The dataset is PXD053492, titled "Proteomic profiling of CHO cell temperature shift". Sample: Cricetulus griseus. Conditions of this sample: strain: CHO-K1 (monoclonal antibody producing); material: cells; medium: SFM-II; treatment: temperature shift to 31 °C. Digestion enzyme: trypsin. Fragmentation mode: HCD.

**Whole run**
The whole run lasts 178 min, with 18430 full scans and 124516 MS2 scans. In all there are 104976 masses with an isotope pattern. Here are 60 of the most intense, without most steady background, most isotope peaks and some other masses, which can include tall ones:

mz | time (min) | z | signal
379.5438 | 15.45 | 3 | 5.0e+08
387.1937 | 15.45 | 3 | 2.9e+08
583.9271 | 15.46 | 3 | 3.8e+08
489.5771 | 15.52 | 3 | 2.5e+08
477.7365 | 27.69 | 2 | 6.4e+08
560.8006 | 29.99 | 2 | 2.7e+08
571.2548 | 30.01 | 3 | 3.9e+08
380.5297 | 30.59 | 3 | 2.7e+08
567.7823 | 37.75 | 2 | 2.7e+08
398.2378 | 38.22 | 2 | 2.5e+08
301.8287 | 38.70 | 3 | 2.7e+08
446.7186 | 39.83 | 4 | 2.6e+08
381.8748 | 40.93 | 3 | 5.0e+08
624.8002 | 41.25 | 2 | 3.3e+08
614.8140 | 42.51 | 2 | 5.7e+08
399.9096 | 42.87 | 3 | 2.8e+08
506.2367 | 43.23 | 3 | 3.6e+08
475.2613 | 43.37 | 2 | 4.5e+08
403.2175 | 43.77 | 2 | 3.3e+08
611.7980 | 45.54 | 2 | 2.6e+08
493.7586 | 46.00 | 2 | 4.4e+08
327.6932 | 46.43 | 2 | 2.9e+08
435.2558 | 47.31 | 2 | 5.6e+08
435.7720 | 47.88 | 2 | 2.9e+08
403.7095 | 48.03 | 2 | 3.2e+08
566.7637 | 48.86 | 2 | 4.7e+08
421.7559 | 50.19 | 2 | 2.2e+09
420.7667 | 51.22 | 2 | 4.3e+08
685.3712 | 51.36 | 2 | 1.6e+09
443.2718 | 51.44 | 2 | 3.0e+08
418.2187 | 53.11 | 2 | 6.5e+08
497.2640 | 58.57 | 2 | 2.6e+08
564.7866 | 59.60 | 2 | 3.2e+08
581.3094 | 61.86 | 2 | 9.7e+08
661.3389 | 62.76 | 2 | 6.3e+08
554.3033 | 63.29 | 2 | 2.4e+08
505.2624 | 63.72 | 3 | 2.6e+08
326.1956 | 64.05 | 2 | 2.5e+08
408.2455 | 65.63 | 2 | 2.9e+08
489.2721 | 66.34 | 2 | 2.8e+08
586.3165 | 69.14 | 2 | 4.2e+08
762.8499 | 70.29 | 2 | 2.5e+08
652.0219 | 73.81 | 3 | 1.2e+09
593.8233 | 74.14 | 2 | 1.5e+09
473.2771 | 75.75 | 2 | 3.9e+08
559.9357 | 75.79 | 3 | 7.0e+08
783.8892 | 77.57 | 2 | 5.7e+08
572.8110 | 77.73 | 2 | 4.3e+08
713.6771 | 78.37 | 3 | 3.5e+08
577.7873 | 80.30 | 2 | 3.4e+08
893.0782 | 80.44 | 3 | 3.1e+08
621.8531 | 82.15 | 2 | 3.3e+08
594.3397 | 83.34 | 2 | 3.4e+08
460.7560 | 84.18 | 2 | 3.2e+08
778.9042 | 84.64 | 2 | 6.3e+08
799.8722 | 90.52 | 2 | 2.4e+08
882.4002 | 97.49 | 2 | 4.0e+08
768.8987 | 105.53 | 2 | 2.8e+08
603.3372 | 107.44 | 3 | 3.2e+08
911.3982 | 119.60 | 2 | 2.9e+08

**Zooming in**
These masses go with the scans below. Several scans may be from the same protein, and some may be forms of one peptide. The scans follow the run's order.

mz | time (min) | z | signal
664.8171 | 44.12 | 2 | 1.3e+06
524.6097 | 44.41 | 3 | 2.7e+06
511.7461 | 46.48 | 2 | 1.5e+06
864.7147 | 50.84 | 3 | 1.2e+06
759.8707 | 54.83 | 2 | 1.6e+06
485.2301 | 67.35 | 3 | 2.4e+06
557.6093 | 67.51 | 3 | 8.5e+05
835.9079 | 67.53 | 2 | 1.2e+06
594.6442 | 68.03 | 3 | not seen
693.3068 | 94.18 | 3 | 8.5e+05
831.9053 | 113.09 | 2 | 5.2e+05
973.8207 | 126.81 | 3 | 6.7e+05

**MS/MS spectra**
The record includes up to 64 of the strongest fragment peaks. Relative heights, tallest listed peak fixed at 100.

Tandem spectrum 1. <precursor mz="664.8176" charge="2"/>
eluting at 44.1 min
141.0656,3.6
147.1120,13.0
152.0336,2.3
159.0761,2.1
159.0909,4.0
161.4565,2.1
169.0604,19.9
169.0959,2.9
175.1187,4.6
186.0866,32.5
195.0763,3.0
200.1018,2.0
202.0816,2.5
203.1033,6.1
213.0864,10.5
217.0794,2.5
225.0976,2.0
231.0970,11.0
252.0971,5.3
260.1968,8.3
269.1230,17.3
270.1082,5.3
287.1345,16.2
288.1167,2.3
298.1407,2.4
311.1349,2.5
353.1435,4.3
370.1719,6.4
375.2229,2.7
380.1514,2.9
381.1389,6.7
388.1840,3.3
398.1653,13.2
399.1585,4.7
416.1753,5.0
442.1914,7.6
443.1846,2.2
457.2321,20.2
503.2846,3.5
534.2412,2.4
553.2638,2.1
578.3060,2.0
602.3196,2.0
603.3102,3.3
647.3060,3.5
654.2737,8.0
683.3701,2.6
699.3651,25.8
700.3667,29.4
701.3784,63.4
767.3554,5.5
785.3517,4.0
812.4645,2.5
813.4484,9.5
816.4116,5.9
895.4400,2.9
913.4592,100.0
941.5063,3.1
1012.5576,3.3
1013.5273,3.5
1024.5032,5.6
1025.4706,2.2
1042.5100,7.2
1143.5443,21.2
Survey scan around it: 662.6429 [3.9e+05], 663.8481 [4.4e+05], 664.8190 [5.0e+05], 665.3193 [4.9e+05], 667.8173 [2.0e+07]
Interpretation: GQTEPDPTQDIK
Certainty: 99%
Alternative assignments: none
Source protein: Poly [ADP-ribose] polymerase (Parp3, G3H896)
What each peak is: y1 = 147.11, y2 = 260.20, y3 = 375.22, y4 = 503.28, y6 = 701.38, y7 = 816.41, y8 = 913.46, y8^2 = 457.23, y9 = 1042.51, y10 = 1143.54, b2 = 186.09, b3 = 287.13, b4 = 416.18, y6-H2O = 683.37, y8-H2O = 895.44, y9-H2O = 1024.50, y9-NH3 = 1025.47, b2-NH3 = 169.06, b3-H2O = 269.12, b3-NH3 = 270.11, b4-H2O = 398.17, a4 = 388.18, int TE-CO = 203.10, int PD = 213.09, int TE = 231.10, int DPTQ = 442.19, int PDPTQD = 654.27

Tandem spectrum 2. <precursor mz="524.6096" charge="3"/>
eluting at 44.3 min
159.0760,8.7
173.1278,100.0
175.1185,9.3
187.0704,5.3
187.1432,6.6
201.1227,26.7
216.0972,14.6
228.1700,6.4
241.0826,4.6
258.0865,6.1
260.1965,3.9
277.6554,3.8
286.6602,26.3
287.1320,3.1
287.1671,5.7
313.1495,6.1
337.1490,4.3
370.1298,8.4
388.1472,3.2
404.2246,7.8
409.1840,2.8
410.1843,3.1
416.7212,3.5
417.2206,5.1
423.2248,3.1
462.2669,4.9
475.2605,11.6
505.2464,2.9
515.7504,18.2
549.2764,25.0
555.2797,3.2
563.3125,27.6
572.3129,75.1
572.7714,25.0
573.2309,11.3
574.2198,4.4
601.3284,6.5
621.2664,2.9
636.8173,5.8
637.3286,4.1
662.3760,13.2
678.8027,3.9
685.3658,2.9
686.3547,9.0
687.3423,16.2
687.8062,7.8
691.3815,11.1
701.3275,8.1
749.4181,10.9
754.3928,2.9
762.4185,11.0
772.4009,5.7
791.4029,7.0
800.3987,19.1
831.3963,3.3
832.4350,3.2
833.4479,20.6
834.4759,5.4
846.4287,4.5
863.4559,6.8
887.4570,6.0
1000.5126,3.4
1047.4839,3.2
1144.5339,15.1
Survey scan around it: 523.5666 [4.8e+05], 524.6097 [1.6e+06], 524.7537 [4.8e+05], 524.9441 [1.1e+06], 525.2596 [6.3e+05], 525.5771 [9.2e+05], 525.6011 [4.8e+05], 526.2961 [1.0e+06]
Interpretation: TVVKPC[Carbamidomethyl]SLDPATQR
Certainty: 99%
Alternative assignments: none
Source protein: Poly [ADP-ribose] polymerase (Parp3, G3H896)
What each peak is: y1 = 175.12, y3 = 404.22, y4 = 475.26, y5 = 572.31, y5^2 = 286.66, y6 = 687.34, y8 = 887.46, y9 = 1047.48, y10 = 1144.53, y10^2 = 572.77, y11^2 = 636.82, y12^2 = 686.35, b2 = 201.12, b6 = 685.37, b7 = 772.40, b9 = 1000.51, y5-NH3 = 555.28, y5-H2O^2 = 277.66, b7-H2O = 754.39, a2 = 173.13, int VK = 228.17, int PC[Carbamidomethyl]SLD = 573.23
Looks chimeric with: DANSVTSSLR (2+), giving b2 = 187.07, b4 = 388.15, y4 = 462.27, y5 = 563.31, y6 = 662.38, y8 = 863.46

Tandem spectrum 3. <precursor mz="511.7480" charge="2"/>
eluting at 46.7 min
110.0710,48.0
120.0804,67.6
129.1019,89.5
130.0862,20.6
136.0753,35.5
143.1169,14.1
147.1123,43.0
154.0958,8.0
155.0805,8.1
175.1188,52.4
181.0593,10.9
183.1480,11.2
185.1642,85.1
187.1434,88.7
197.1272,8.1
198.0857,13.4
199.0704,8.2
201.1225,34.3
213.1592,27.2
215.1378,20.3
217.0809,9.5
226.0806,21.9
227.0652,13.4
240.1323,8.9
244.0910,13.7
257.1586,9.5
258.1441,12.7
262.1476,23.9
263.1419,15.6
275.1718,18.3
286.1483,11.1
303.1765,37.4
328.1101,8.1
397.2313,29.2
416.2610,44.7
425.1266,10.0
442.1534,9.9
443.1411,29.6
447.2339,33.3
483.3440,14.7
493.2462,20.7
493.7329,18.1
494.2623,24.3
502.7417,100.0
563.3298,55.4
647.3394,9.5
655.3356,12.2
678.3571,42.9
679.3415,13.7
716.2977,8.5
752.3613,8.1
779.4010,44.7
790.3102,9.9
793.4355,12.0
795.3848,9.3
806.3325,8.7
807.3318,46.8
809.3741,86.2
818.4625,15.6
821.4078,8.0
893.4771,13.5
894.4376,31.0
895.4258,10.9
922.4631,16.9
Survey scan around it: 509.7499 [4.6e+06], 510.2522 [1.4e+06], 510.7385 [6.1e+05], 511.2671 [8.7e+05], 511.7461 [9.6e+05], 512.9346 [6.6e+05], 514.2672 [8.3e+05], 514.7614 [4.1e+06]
Interpretation: QDTDFIQR
Certainty: 99%
Alternative assignments: none
Source protein: Complex I intermediate-associated protein 30, mitochondrial (Ndufaf1, G3H103)
What each peak is: y1 = 175.12, y2 = 303.18, y3 = 416.26, y4 = 563.33, y5 = 678.36, y6 = 779.40, y7 = 894.44, b2 = 244.09, y2-NH3 = 286.15, b2-H2O = 226.08, b2-NH3 = 227.07, b3-NH3 = 328.11, b4-H2O = 442.15, b4-NH3 = 443.14, p-H2O^2 = 502.74, imm F = 120.08

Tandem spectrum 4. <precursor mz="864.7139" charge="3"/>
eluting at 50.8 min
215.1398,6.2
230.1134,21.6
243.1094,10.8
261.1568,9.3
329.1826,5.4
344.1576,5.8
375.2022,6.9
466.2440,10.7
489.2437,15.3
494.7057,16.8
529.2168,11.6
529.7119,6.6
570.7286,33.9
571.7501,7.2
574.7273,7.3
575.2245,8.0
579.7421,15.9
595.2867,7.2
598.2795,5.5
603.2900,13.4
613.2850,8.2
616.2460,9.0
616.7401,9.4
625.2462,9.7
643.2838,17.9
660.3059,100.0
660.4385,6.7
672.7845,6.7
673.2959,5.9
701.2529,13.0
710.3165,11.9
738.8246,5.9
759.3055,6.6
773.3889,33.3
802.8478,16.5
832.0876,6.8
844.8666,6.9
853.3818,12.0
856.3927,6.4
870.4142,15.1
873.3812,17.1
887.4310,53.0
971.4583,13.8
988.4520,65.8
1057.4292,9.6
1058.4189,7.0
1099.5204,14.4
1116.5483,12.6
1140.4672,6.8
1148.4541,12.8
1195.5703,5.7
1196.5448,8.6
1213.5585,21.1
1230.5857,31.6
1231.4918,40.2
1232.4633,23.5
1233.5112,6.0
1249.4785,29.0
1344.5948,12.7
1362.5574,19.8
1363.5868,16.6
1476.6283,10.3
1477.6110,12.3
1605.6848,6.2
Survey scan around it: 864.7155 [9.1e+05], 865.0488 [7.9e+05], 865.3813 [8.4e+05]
Interpretation: TQVHEDYDC[Carbamidomethyl]TLNQTNIGNNNNK
Certainty: 99%
Alternative assignments: none
Source protein: Poly [ADP-ribose] polymerase (Parp3, G3H896)
What each peak is: y2 = 261.16, y3 = 375.20, y4 = 489.24, y5 = 603.29, y6 = 660.31, y7 = 773.39, y8 = 887.43, y10 = 1116.55, y11 = 1230.59, b2 = 230.11, b3 = 329.18, b4 = 466.24, b5 = 595.29, b6 = 710.32, b7 = 873.38, b8^2 = 494.71, b9 = 1148.45, b9^2 = 574.73, b10 = 1249.48, b10^2 = 625.25, b11 = 1362.56, b12 = 1476.63, b13^2 = 802.85, y6-NH3 = 643.28, y8-NH3 = 870.41, y9-NH3 = 971.46, y10-NH3 = 1099.52, y11-NH3 = 1213.56, b10-H2O = 1231.49, b10-NH3 = 1232.46, b10-H2O^2 = 616.25, b10-NH3^2 = 616.74, b11-H2O^2 = 672.78, int TL = 215.14, int NQ = 243.11, int NQT = 344.16, b9^2+i = 575.22

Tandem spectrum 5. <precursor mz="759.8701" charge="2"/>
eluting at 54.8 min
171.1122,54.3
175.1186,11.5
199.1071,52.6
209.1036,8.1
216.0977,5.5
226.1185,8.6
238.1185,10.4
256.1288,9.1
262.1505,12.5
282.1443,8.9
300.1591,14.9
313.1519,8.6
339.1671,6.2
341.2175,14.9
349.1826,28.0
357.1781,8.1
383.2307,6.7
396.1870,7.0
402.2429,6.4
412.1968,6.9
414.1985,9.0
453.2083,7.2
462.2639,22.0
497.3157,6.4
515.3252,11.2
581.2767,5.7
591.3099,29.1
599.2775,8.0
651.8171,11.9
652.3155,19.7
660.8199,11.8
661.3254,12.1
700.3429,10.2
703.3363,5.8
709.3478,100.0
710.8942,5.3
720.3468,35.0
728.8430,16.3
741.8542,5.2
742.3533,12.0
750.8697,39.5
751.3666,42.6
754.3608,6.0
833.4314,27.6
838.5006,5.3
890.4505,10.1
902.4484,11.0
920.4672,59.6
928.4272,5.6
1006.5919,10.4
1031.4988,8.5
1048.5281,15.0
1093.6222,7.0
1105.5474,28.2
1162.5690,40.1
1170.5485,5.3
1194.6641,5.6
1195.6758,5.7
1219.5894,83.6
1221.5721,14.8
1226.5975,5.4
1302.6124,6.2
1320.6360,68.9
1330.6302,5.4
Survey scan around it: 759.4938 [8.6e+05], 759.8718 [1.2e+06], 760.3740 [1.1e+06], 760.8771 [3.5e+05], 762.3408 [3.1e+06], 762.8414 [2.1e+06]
Interpretation: TPTGGGQSLEELSSR
Certainty: 99%
Alternative assignments: none
Source protein: Poly [ADP-ribose] polymerase (Parp3, G3H896)
What each peak is: y1 = 175.12, y2 = 262.15, y3 = 349.18, y4 = 462.26, y5 = 591.31, y6 = 720.35, y7 = 833.43, y8 = 920.47, y9 = 1048.53, y10 = 1105.55, y11 = 1162.57, y12 = 1219.59, y13 = 1320.64, y13^2 = 660.82, y14^2 = 709.35, b2 = 199.11, b3 = 300.16, b4 = 357.18, b5 = 414.20, b7 = 599.28, b10 = 928.43, b12 = 1170.55, y8-H2O = 902.45, y9-NH3 = 1031.50, y13-H2O = 1302.61, y13-H2O^2 = 651.82, y13-NH3^2 = 652.32, y14-H2O^2 = 700.34, b3-H2O = 282.14, b4-H2O = 339.17, b5-H2O = 396.19, b6-H2O = 453.21, a2 = 171.11, p-H2O^2 = 750.87, p-NH3^2 = 751.37, int QS = 216.10, int PTG-H2O = 238.12, int PTG = 256.13, int PTGG = 313.15, y13^2+i = 661.33

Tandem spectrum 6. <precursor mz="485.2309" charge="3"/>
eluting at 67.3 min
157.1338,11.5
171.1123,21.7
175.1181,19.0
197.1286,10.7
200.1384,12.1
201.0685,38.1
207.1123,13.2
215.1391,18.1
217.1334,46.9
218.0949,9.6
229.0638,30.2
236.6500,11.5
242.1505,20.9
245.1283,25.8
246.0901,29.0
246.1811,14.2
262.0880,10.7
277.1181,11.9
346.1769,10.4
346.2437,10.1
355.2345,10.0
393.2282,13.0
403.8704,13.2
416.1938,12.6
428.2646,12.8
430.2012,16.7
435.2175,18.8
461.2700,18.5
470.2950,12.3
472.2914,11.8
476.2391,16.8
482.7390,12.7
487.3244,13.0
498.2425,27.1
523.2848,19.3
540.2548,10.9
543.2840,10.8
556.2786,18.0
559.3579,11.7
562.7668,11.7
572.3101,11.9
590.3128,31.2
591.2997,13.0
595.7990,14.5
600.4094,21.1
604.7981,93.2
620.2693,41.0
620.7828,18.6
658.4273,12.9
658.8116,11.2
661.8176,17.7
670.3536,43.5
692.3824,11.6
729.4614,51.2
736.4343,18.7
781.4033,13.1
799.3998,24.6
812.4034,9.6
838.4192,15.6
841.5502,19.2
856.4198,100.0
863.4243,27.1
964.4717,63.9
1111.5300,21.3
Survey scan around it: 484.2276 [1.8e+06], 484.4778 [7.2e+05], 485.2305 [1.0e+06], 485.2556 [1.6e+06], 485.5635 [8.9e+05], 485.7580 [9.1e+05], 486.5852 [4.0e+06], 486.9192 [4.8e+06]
Interpretation: MNPFTC[Carbamidomethyl]LEDAKK
Certainty: 99%
Alternative assignments: none
Source protein: Poly [ADP-ribose] polymerase (Parp3, G3H896)
What each peak is: y3 = 346.24, y4 = 461.27, y5 = 590.31, y7 = 863.42, y8 = 964.47, y8^2 = 482.74, y9 = 1111.53, y9^2 = 556.28, y10^2 = 604.80, y11^2 = 661.82, b2 = 246.09, y10-H2O^2 = 595.80, b2-NH3 = 229.06, a2 = 218.09, int PFT = 346.18

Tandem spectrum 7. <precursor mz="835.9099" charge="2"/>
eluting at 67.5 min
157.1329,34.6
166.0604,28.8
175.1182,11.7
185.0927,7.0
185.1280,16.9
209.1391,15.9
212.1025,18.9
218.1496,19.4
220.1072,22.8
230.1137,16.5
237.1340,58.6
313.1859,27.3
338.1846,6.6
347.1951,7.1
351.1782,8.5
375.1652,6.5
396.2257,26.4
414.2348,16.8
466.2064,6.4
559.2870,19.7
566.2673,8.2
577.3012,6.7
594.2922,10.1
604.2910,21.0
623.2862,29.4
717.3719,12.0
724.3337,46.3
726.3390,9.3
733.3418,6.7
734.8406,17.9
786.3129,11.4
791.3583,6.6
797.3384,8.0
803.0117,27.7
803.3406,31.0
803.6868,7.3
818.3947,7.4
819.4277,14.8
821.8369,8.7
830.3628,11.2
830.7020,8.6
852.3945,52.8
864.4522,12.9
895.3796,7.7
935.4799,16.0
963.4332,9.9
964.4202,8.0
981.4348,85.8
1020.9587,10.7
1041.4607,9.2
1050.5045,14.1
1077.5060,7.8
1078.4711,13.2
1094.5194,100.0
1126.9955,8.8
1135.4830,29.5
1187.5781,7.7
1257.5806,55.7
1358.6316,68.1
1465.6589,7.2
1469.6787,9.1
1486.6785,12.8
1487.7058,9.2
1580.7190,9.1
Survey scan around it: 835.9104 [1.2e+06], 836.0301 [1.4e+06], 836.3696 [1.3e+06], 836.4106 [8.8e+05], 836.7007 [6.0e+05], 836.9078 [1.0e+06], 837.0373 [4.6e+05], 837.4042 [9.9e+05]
Interpretation: AIQTYLEQTGNNYR
Certainty: 99%
Alternative assignments: none
Source protein: Poly [ADP-ribose] polymerase (Parp3, G3H896)
What each peak is: y1 = 175.12, y2 = 338.18, y4 = 566.27, y5 = 623.29, y6 = 724.33, y7 = 852.39, y8 = 981.43, y9 = 1094.52, y10 = 1257.58, y11 = 1358.63, y12 = 1486.68, b2 = 185.13, b3 = 313.19, b4 = 414.23, b5 = 577.30, b7 = 819.43, y8-H2O = 963.43, y12-H2O^2 = 734.84, b4-H2O = 396.23, b5-H2O = 559.29, a2 = 157.13, int QT-H2O = 212.10, int QT = 230.11
Looks chimeric with: VHNDAQNFDYDHDAFLGAEEAK (3+), giving y2 = 218.15, b2 = 237.13, b3 = 351.18, b4 = 466.21, y6 = 604.29, y7 = 717.37, y9 = 935.48, y10 = 1050.50, y13 = 1465.66

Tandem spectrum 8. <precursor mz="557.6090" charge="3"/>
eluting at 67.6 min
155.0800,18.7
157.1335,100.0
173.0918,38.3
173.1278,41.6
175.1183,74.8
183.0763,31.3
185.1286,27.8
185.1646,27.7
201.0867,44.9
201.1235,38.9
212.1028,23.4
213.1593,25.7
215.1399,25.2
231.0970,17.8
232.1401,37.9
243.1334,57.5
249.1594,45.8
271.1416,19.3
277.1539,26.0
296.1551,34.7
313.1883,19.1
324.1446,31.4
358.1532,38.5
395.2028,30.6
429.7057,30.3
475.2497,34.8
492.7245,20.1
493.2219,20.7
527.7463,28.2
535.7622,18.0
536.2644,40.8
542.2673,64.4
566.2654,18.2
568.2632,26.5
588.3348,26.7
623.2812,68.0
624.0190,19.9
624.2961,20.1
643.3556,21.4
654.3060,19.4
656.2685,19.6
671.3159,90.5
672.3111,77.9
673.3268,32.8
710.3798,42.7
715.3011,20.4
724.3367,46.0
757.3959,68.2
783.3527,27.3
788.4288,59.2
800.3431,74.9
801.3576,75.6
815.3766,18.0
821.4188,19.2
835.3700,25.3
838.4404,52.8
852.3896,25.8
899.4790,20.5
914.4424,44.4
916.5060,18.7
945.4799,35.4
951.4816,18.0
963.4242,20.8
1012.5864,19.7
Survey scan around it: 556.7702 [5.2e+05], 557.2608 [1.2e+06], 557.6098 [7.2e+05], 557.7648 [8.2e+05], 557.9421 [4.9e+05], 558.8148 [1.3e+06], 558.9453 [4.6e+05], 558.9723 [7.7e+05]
Same neutral mass as scan 7, at another charge and at about the same time. Shared peaks include scan 7's b2, b3, y1, y4, y5, y6 and y7.
Interpretation: AIQTYLEQTGNNYR
Certainty: 99%
Alternative assignments: none
Source protein: Poly [ADP-ribose] polymerase (Parp3, G3H896)
What each peak is: y1 = 175.12, y4 = 566.27, y5 = 623.28, y6 = 724.34, y7 = 852.39, b2 = 185.13, b3 = 313.19, y7-NH3 = 835.37, y8-H2O = 963.42, y11-NH3^2 = 671.32, b3-NH3 = 296.16, a2 = 157.13

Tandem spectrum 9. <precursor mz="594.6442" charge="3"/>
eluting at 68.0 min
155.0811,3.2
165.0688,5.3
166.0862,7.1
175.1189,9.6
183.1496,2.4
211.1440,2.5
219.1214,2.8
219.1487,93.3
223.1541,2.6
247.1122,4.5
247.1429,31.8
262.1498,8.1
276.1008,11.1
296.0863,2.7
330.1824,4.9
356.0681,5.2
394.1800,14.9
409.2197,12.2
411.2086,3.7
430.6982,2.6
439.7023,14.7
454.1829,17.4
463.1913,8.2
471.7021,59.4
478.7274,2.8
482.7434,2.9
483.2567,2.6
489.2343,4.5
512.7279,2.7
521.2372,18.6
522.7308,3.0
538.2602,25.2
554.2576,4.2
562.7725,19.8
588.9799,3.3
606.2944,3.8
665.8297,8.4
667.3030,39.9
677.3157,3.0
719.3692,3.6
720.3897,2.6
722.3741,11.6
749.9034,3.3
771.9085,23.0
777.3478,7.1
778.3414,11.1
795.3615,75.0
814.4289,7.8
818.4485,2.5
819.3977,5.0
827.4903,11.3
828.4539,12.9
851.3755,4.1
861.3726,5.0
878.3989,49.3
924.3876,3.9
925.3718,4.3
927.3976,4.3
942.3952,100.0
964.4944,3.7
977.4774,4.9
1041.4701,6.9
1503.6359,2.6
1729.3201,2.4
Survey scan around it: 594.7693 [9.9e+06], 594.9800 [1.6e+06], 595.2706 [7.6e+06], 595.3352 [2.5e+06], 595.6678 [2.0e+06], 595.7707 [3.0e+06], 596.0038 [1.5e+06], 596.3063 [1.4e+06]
Interpretation: GPEGRPLQEVIMEQAK
Certainty: 90%
Alternative assignments: none
Source protein: Complex I intermediate-associated protein 30, mitochondrial (Ndufaf1, G3H103)
What each peak is: y5 = 606.29, y6 = 719.37, y7 = 818.45, y13^2 = 749.90, y14^2 = 814.43, b2 = 155.08, b9 = 964.49, b9^2 = 482.74, b8-H2O^2 = 409.22, p-NH3^3 = 588.98
Looks chimeric with: FVM[Oxidation]QEEFSR (2+), giving y1 = 175.12, b2 = 247.14, y2 = 262.15, b3 = 394.18, y4 = 538.26, y5 = 667.30, y6 = 795.36, b7 = 927.40, y7 = 942.40, y8 = 1041.47

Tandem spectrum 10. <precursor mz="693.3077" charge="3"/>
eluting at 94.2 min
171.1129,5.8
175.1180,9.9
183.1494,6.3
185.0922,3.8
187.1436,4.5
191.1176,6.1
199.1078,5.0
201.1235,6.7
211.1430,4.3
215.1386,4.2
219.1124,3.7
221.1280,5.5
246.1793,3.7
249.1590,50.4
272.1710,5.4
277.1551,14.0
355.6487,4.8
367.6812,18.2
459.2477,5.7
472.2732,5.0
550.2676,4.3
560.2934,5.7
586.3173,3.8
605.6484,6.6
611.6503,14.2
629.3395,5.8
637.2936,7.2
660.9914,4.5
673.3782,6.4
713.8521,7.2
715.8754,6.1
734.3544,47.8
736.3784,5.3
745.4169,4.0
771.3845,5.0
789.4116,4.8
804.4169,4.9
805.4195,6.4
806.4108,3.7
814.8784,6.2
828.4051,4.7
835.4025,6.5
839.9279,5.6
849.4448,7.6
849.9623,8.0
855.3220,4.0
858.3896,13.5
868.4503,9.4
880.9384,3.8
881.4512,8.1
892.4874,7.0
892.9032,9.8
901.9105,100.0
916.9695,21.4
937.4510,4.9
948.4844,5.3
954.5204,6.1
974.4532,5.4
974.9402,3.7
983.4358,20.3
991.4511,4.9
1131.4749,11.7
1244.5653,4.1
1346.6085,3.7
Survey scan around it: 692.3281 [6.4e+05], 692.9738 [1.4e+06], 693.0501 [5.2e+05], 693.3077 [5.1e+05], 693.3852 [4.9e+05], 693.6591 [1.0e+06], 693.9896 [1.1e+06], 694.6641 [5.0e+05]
Interpretation: unassigned

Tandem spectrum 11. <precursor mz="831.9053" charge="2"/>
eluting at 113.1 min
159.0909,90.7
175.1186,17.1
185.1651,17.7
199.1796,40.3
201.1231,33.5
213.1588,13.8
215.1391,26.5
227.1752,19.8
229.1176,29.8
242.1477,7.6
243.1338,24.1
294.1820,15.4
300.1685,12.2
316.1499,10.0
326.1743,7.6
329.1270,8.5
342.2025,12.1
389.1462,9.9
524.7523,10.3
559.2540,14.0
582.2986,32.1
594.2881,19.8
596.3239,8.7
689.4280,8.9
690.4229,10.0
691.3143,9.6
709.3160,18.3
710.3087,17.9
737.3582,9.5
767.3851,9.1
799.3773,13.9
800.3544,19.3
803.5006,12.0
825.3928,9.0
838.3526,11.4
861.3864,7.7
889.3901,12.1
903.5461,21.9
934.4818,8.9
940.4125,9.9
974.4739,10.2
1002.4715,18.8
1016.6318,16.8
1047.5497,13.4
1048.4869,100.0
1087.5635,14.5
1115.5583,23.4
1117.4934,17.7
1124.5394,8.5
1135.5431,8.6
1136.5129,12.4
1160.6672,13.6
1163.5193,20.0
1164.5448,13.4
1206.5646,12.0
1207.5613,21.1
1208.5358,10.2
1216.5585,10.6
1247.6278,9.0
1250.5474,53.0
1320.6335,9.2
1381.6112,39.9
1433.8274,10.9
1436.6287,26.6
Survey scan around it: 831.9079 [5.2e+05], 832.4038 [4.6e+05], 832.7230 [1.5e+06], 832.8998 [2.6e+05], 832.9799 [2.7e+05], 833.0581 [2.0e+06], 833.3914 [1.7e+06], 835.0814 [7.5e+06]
Interpretation: ILWSDPLEDFGNEK
Certainty: 99%
Alternative assignments: none
Source protein: Serine/threonine-protein phosphatase (LOC100752571, A0A9J7H9S5)
What each peak is: y5 = 594.29, y6 = 709.32, y7 = 838.35, y9 = 1048.49, y9^2 = 524.75, y10 = 1163.52, y11 = 1250.55, y12 = 1436.63, b2 = 227.18, y6-H2O = 691.31, y12-NH3^2 = 710.31, a2 = 199.18, int WSD = 389.15, imm W = 159.09

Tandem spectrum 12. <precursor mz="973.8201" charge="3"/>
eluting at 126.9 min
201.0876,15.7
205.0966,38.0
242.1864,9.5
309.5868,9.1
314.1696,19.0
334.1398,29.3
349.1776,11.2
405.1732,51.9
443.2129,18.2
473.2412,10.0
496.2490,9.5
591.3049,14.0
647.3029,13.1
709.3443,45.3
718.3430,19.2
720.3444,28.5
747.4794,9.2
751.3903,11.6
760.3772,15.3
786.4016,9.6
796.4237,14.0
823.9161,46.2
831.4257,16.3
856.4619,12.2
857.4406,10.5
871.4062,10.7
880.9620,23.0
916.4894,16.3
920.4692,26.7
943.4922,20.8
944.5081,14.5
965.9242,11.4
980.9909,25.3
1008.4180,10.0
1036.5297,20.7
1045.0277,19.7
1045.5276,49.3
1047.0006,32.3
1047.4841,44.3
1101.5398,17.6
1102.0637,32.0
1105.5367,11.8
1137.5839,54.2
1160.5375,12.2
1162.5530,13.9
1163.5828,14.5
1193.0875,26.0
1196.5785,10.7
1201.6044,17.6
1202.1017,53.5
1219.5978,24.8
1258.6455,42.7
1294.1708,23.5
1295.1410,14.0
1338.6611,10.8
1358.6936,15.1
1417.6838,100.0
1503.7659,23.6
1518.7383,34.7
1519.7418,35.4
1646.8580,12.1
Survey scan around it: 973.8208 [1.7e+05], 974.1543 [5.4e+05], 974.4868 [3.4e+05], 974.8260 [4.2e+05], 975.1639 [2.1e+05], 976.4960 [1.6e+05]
Against scan 5, the neutral mass is about 1400.71 Da heavier. Recurring here: that scan's y3, y5, y6, y8, y10, y11, y12 and y14^2.
Interpretation: GFEALEALEEAIKTPTGGGQSLEELSSR
Certainty: 99%
Alternative assignments: none
Source protein: Poly [ADP-ribose] polymerase (Parp3, G3H896)
What each peak is: y3 = 349.18, y5 = 591.30, y6 = 720.34, y8 = 920.47, y10 = 1105.54, y11 = 1162.55, y12 = 1219.60, y14 = 1417.68, y14^2 = 709.34, y15 = 1518.74, y16 = 1646.86, y16^2 = 823.92, y20^2 = 1045.03, y23^2 = 1201.60, b2 = 205.10, b3 = 334.14, b4 = 405.17, b6 = 647.30, b7 = 718.34, b8 = 831.43, b11 = 1160.54, y20-NH3^2 = 1036.53, y23-NH3^2 = 1193.09, int EA = 201.09, int IK = 242.19, int EAL = 314.17, int EALE = 443.21, y15+i = 1519.74

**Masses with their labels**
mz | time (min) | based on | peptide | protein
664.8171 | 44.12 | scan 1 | GQTEPDPTQDIK | Parp3
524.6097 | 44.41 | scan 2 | TVVKPC[Carbamidomethyl]SLDPATQR | Parp3
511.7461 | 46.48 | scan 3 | QDTDFIQR | Ndufaf1
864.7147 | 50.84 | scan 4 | TQVHEDYDC[Carbamidomethyl]TLNQTNIGNNNNK | Parp3
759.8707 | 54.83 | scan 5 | TPTGGGQSLEELSSR | Parp3
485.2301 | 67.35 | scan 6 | MNPFTC[Carbamidomethyl]LEDAKK | Parp3
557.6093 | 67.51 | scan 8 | AIQTYLEQTGNNYR | Parp3
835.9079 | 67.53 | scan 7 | AIQTYLEQTGNNYR | Parp3
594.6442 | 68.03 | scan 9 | GPEGRPLQEVIMEQAK | Ndufaf1
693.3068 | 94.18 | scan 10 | unlabelled | -
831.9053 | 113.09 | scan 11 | ILWSDPLEDFGNEK | Serine/threonine-protein phosphatase (A0A9J7H9S5)
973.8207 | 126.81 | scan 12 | GFEALEALEEAIKTPTGGGQSLEELSSR | Parp3

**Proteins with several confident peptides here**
- Scans 1, 2, 4, 5, 6, 7, 8 and 12: 7 peptides of Poly [ADP-ribose] polymerase (Parp3, G3H896). These scans cover residues 58-79, 109-120, 172-185, 223-250, 332-345 and 467-478 of its 527 residues.
- Scans 3 and 9: 2 peptides of Complex I intermediate-associated protein 30, mitochondrial (Ndufaf1, G3H103). These scans cover residues 108-123 and 226-233 of its 329 residues.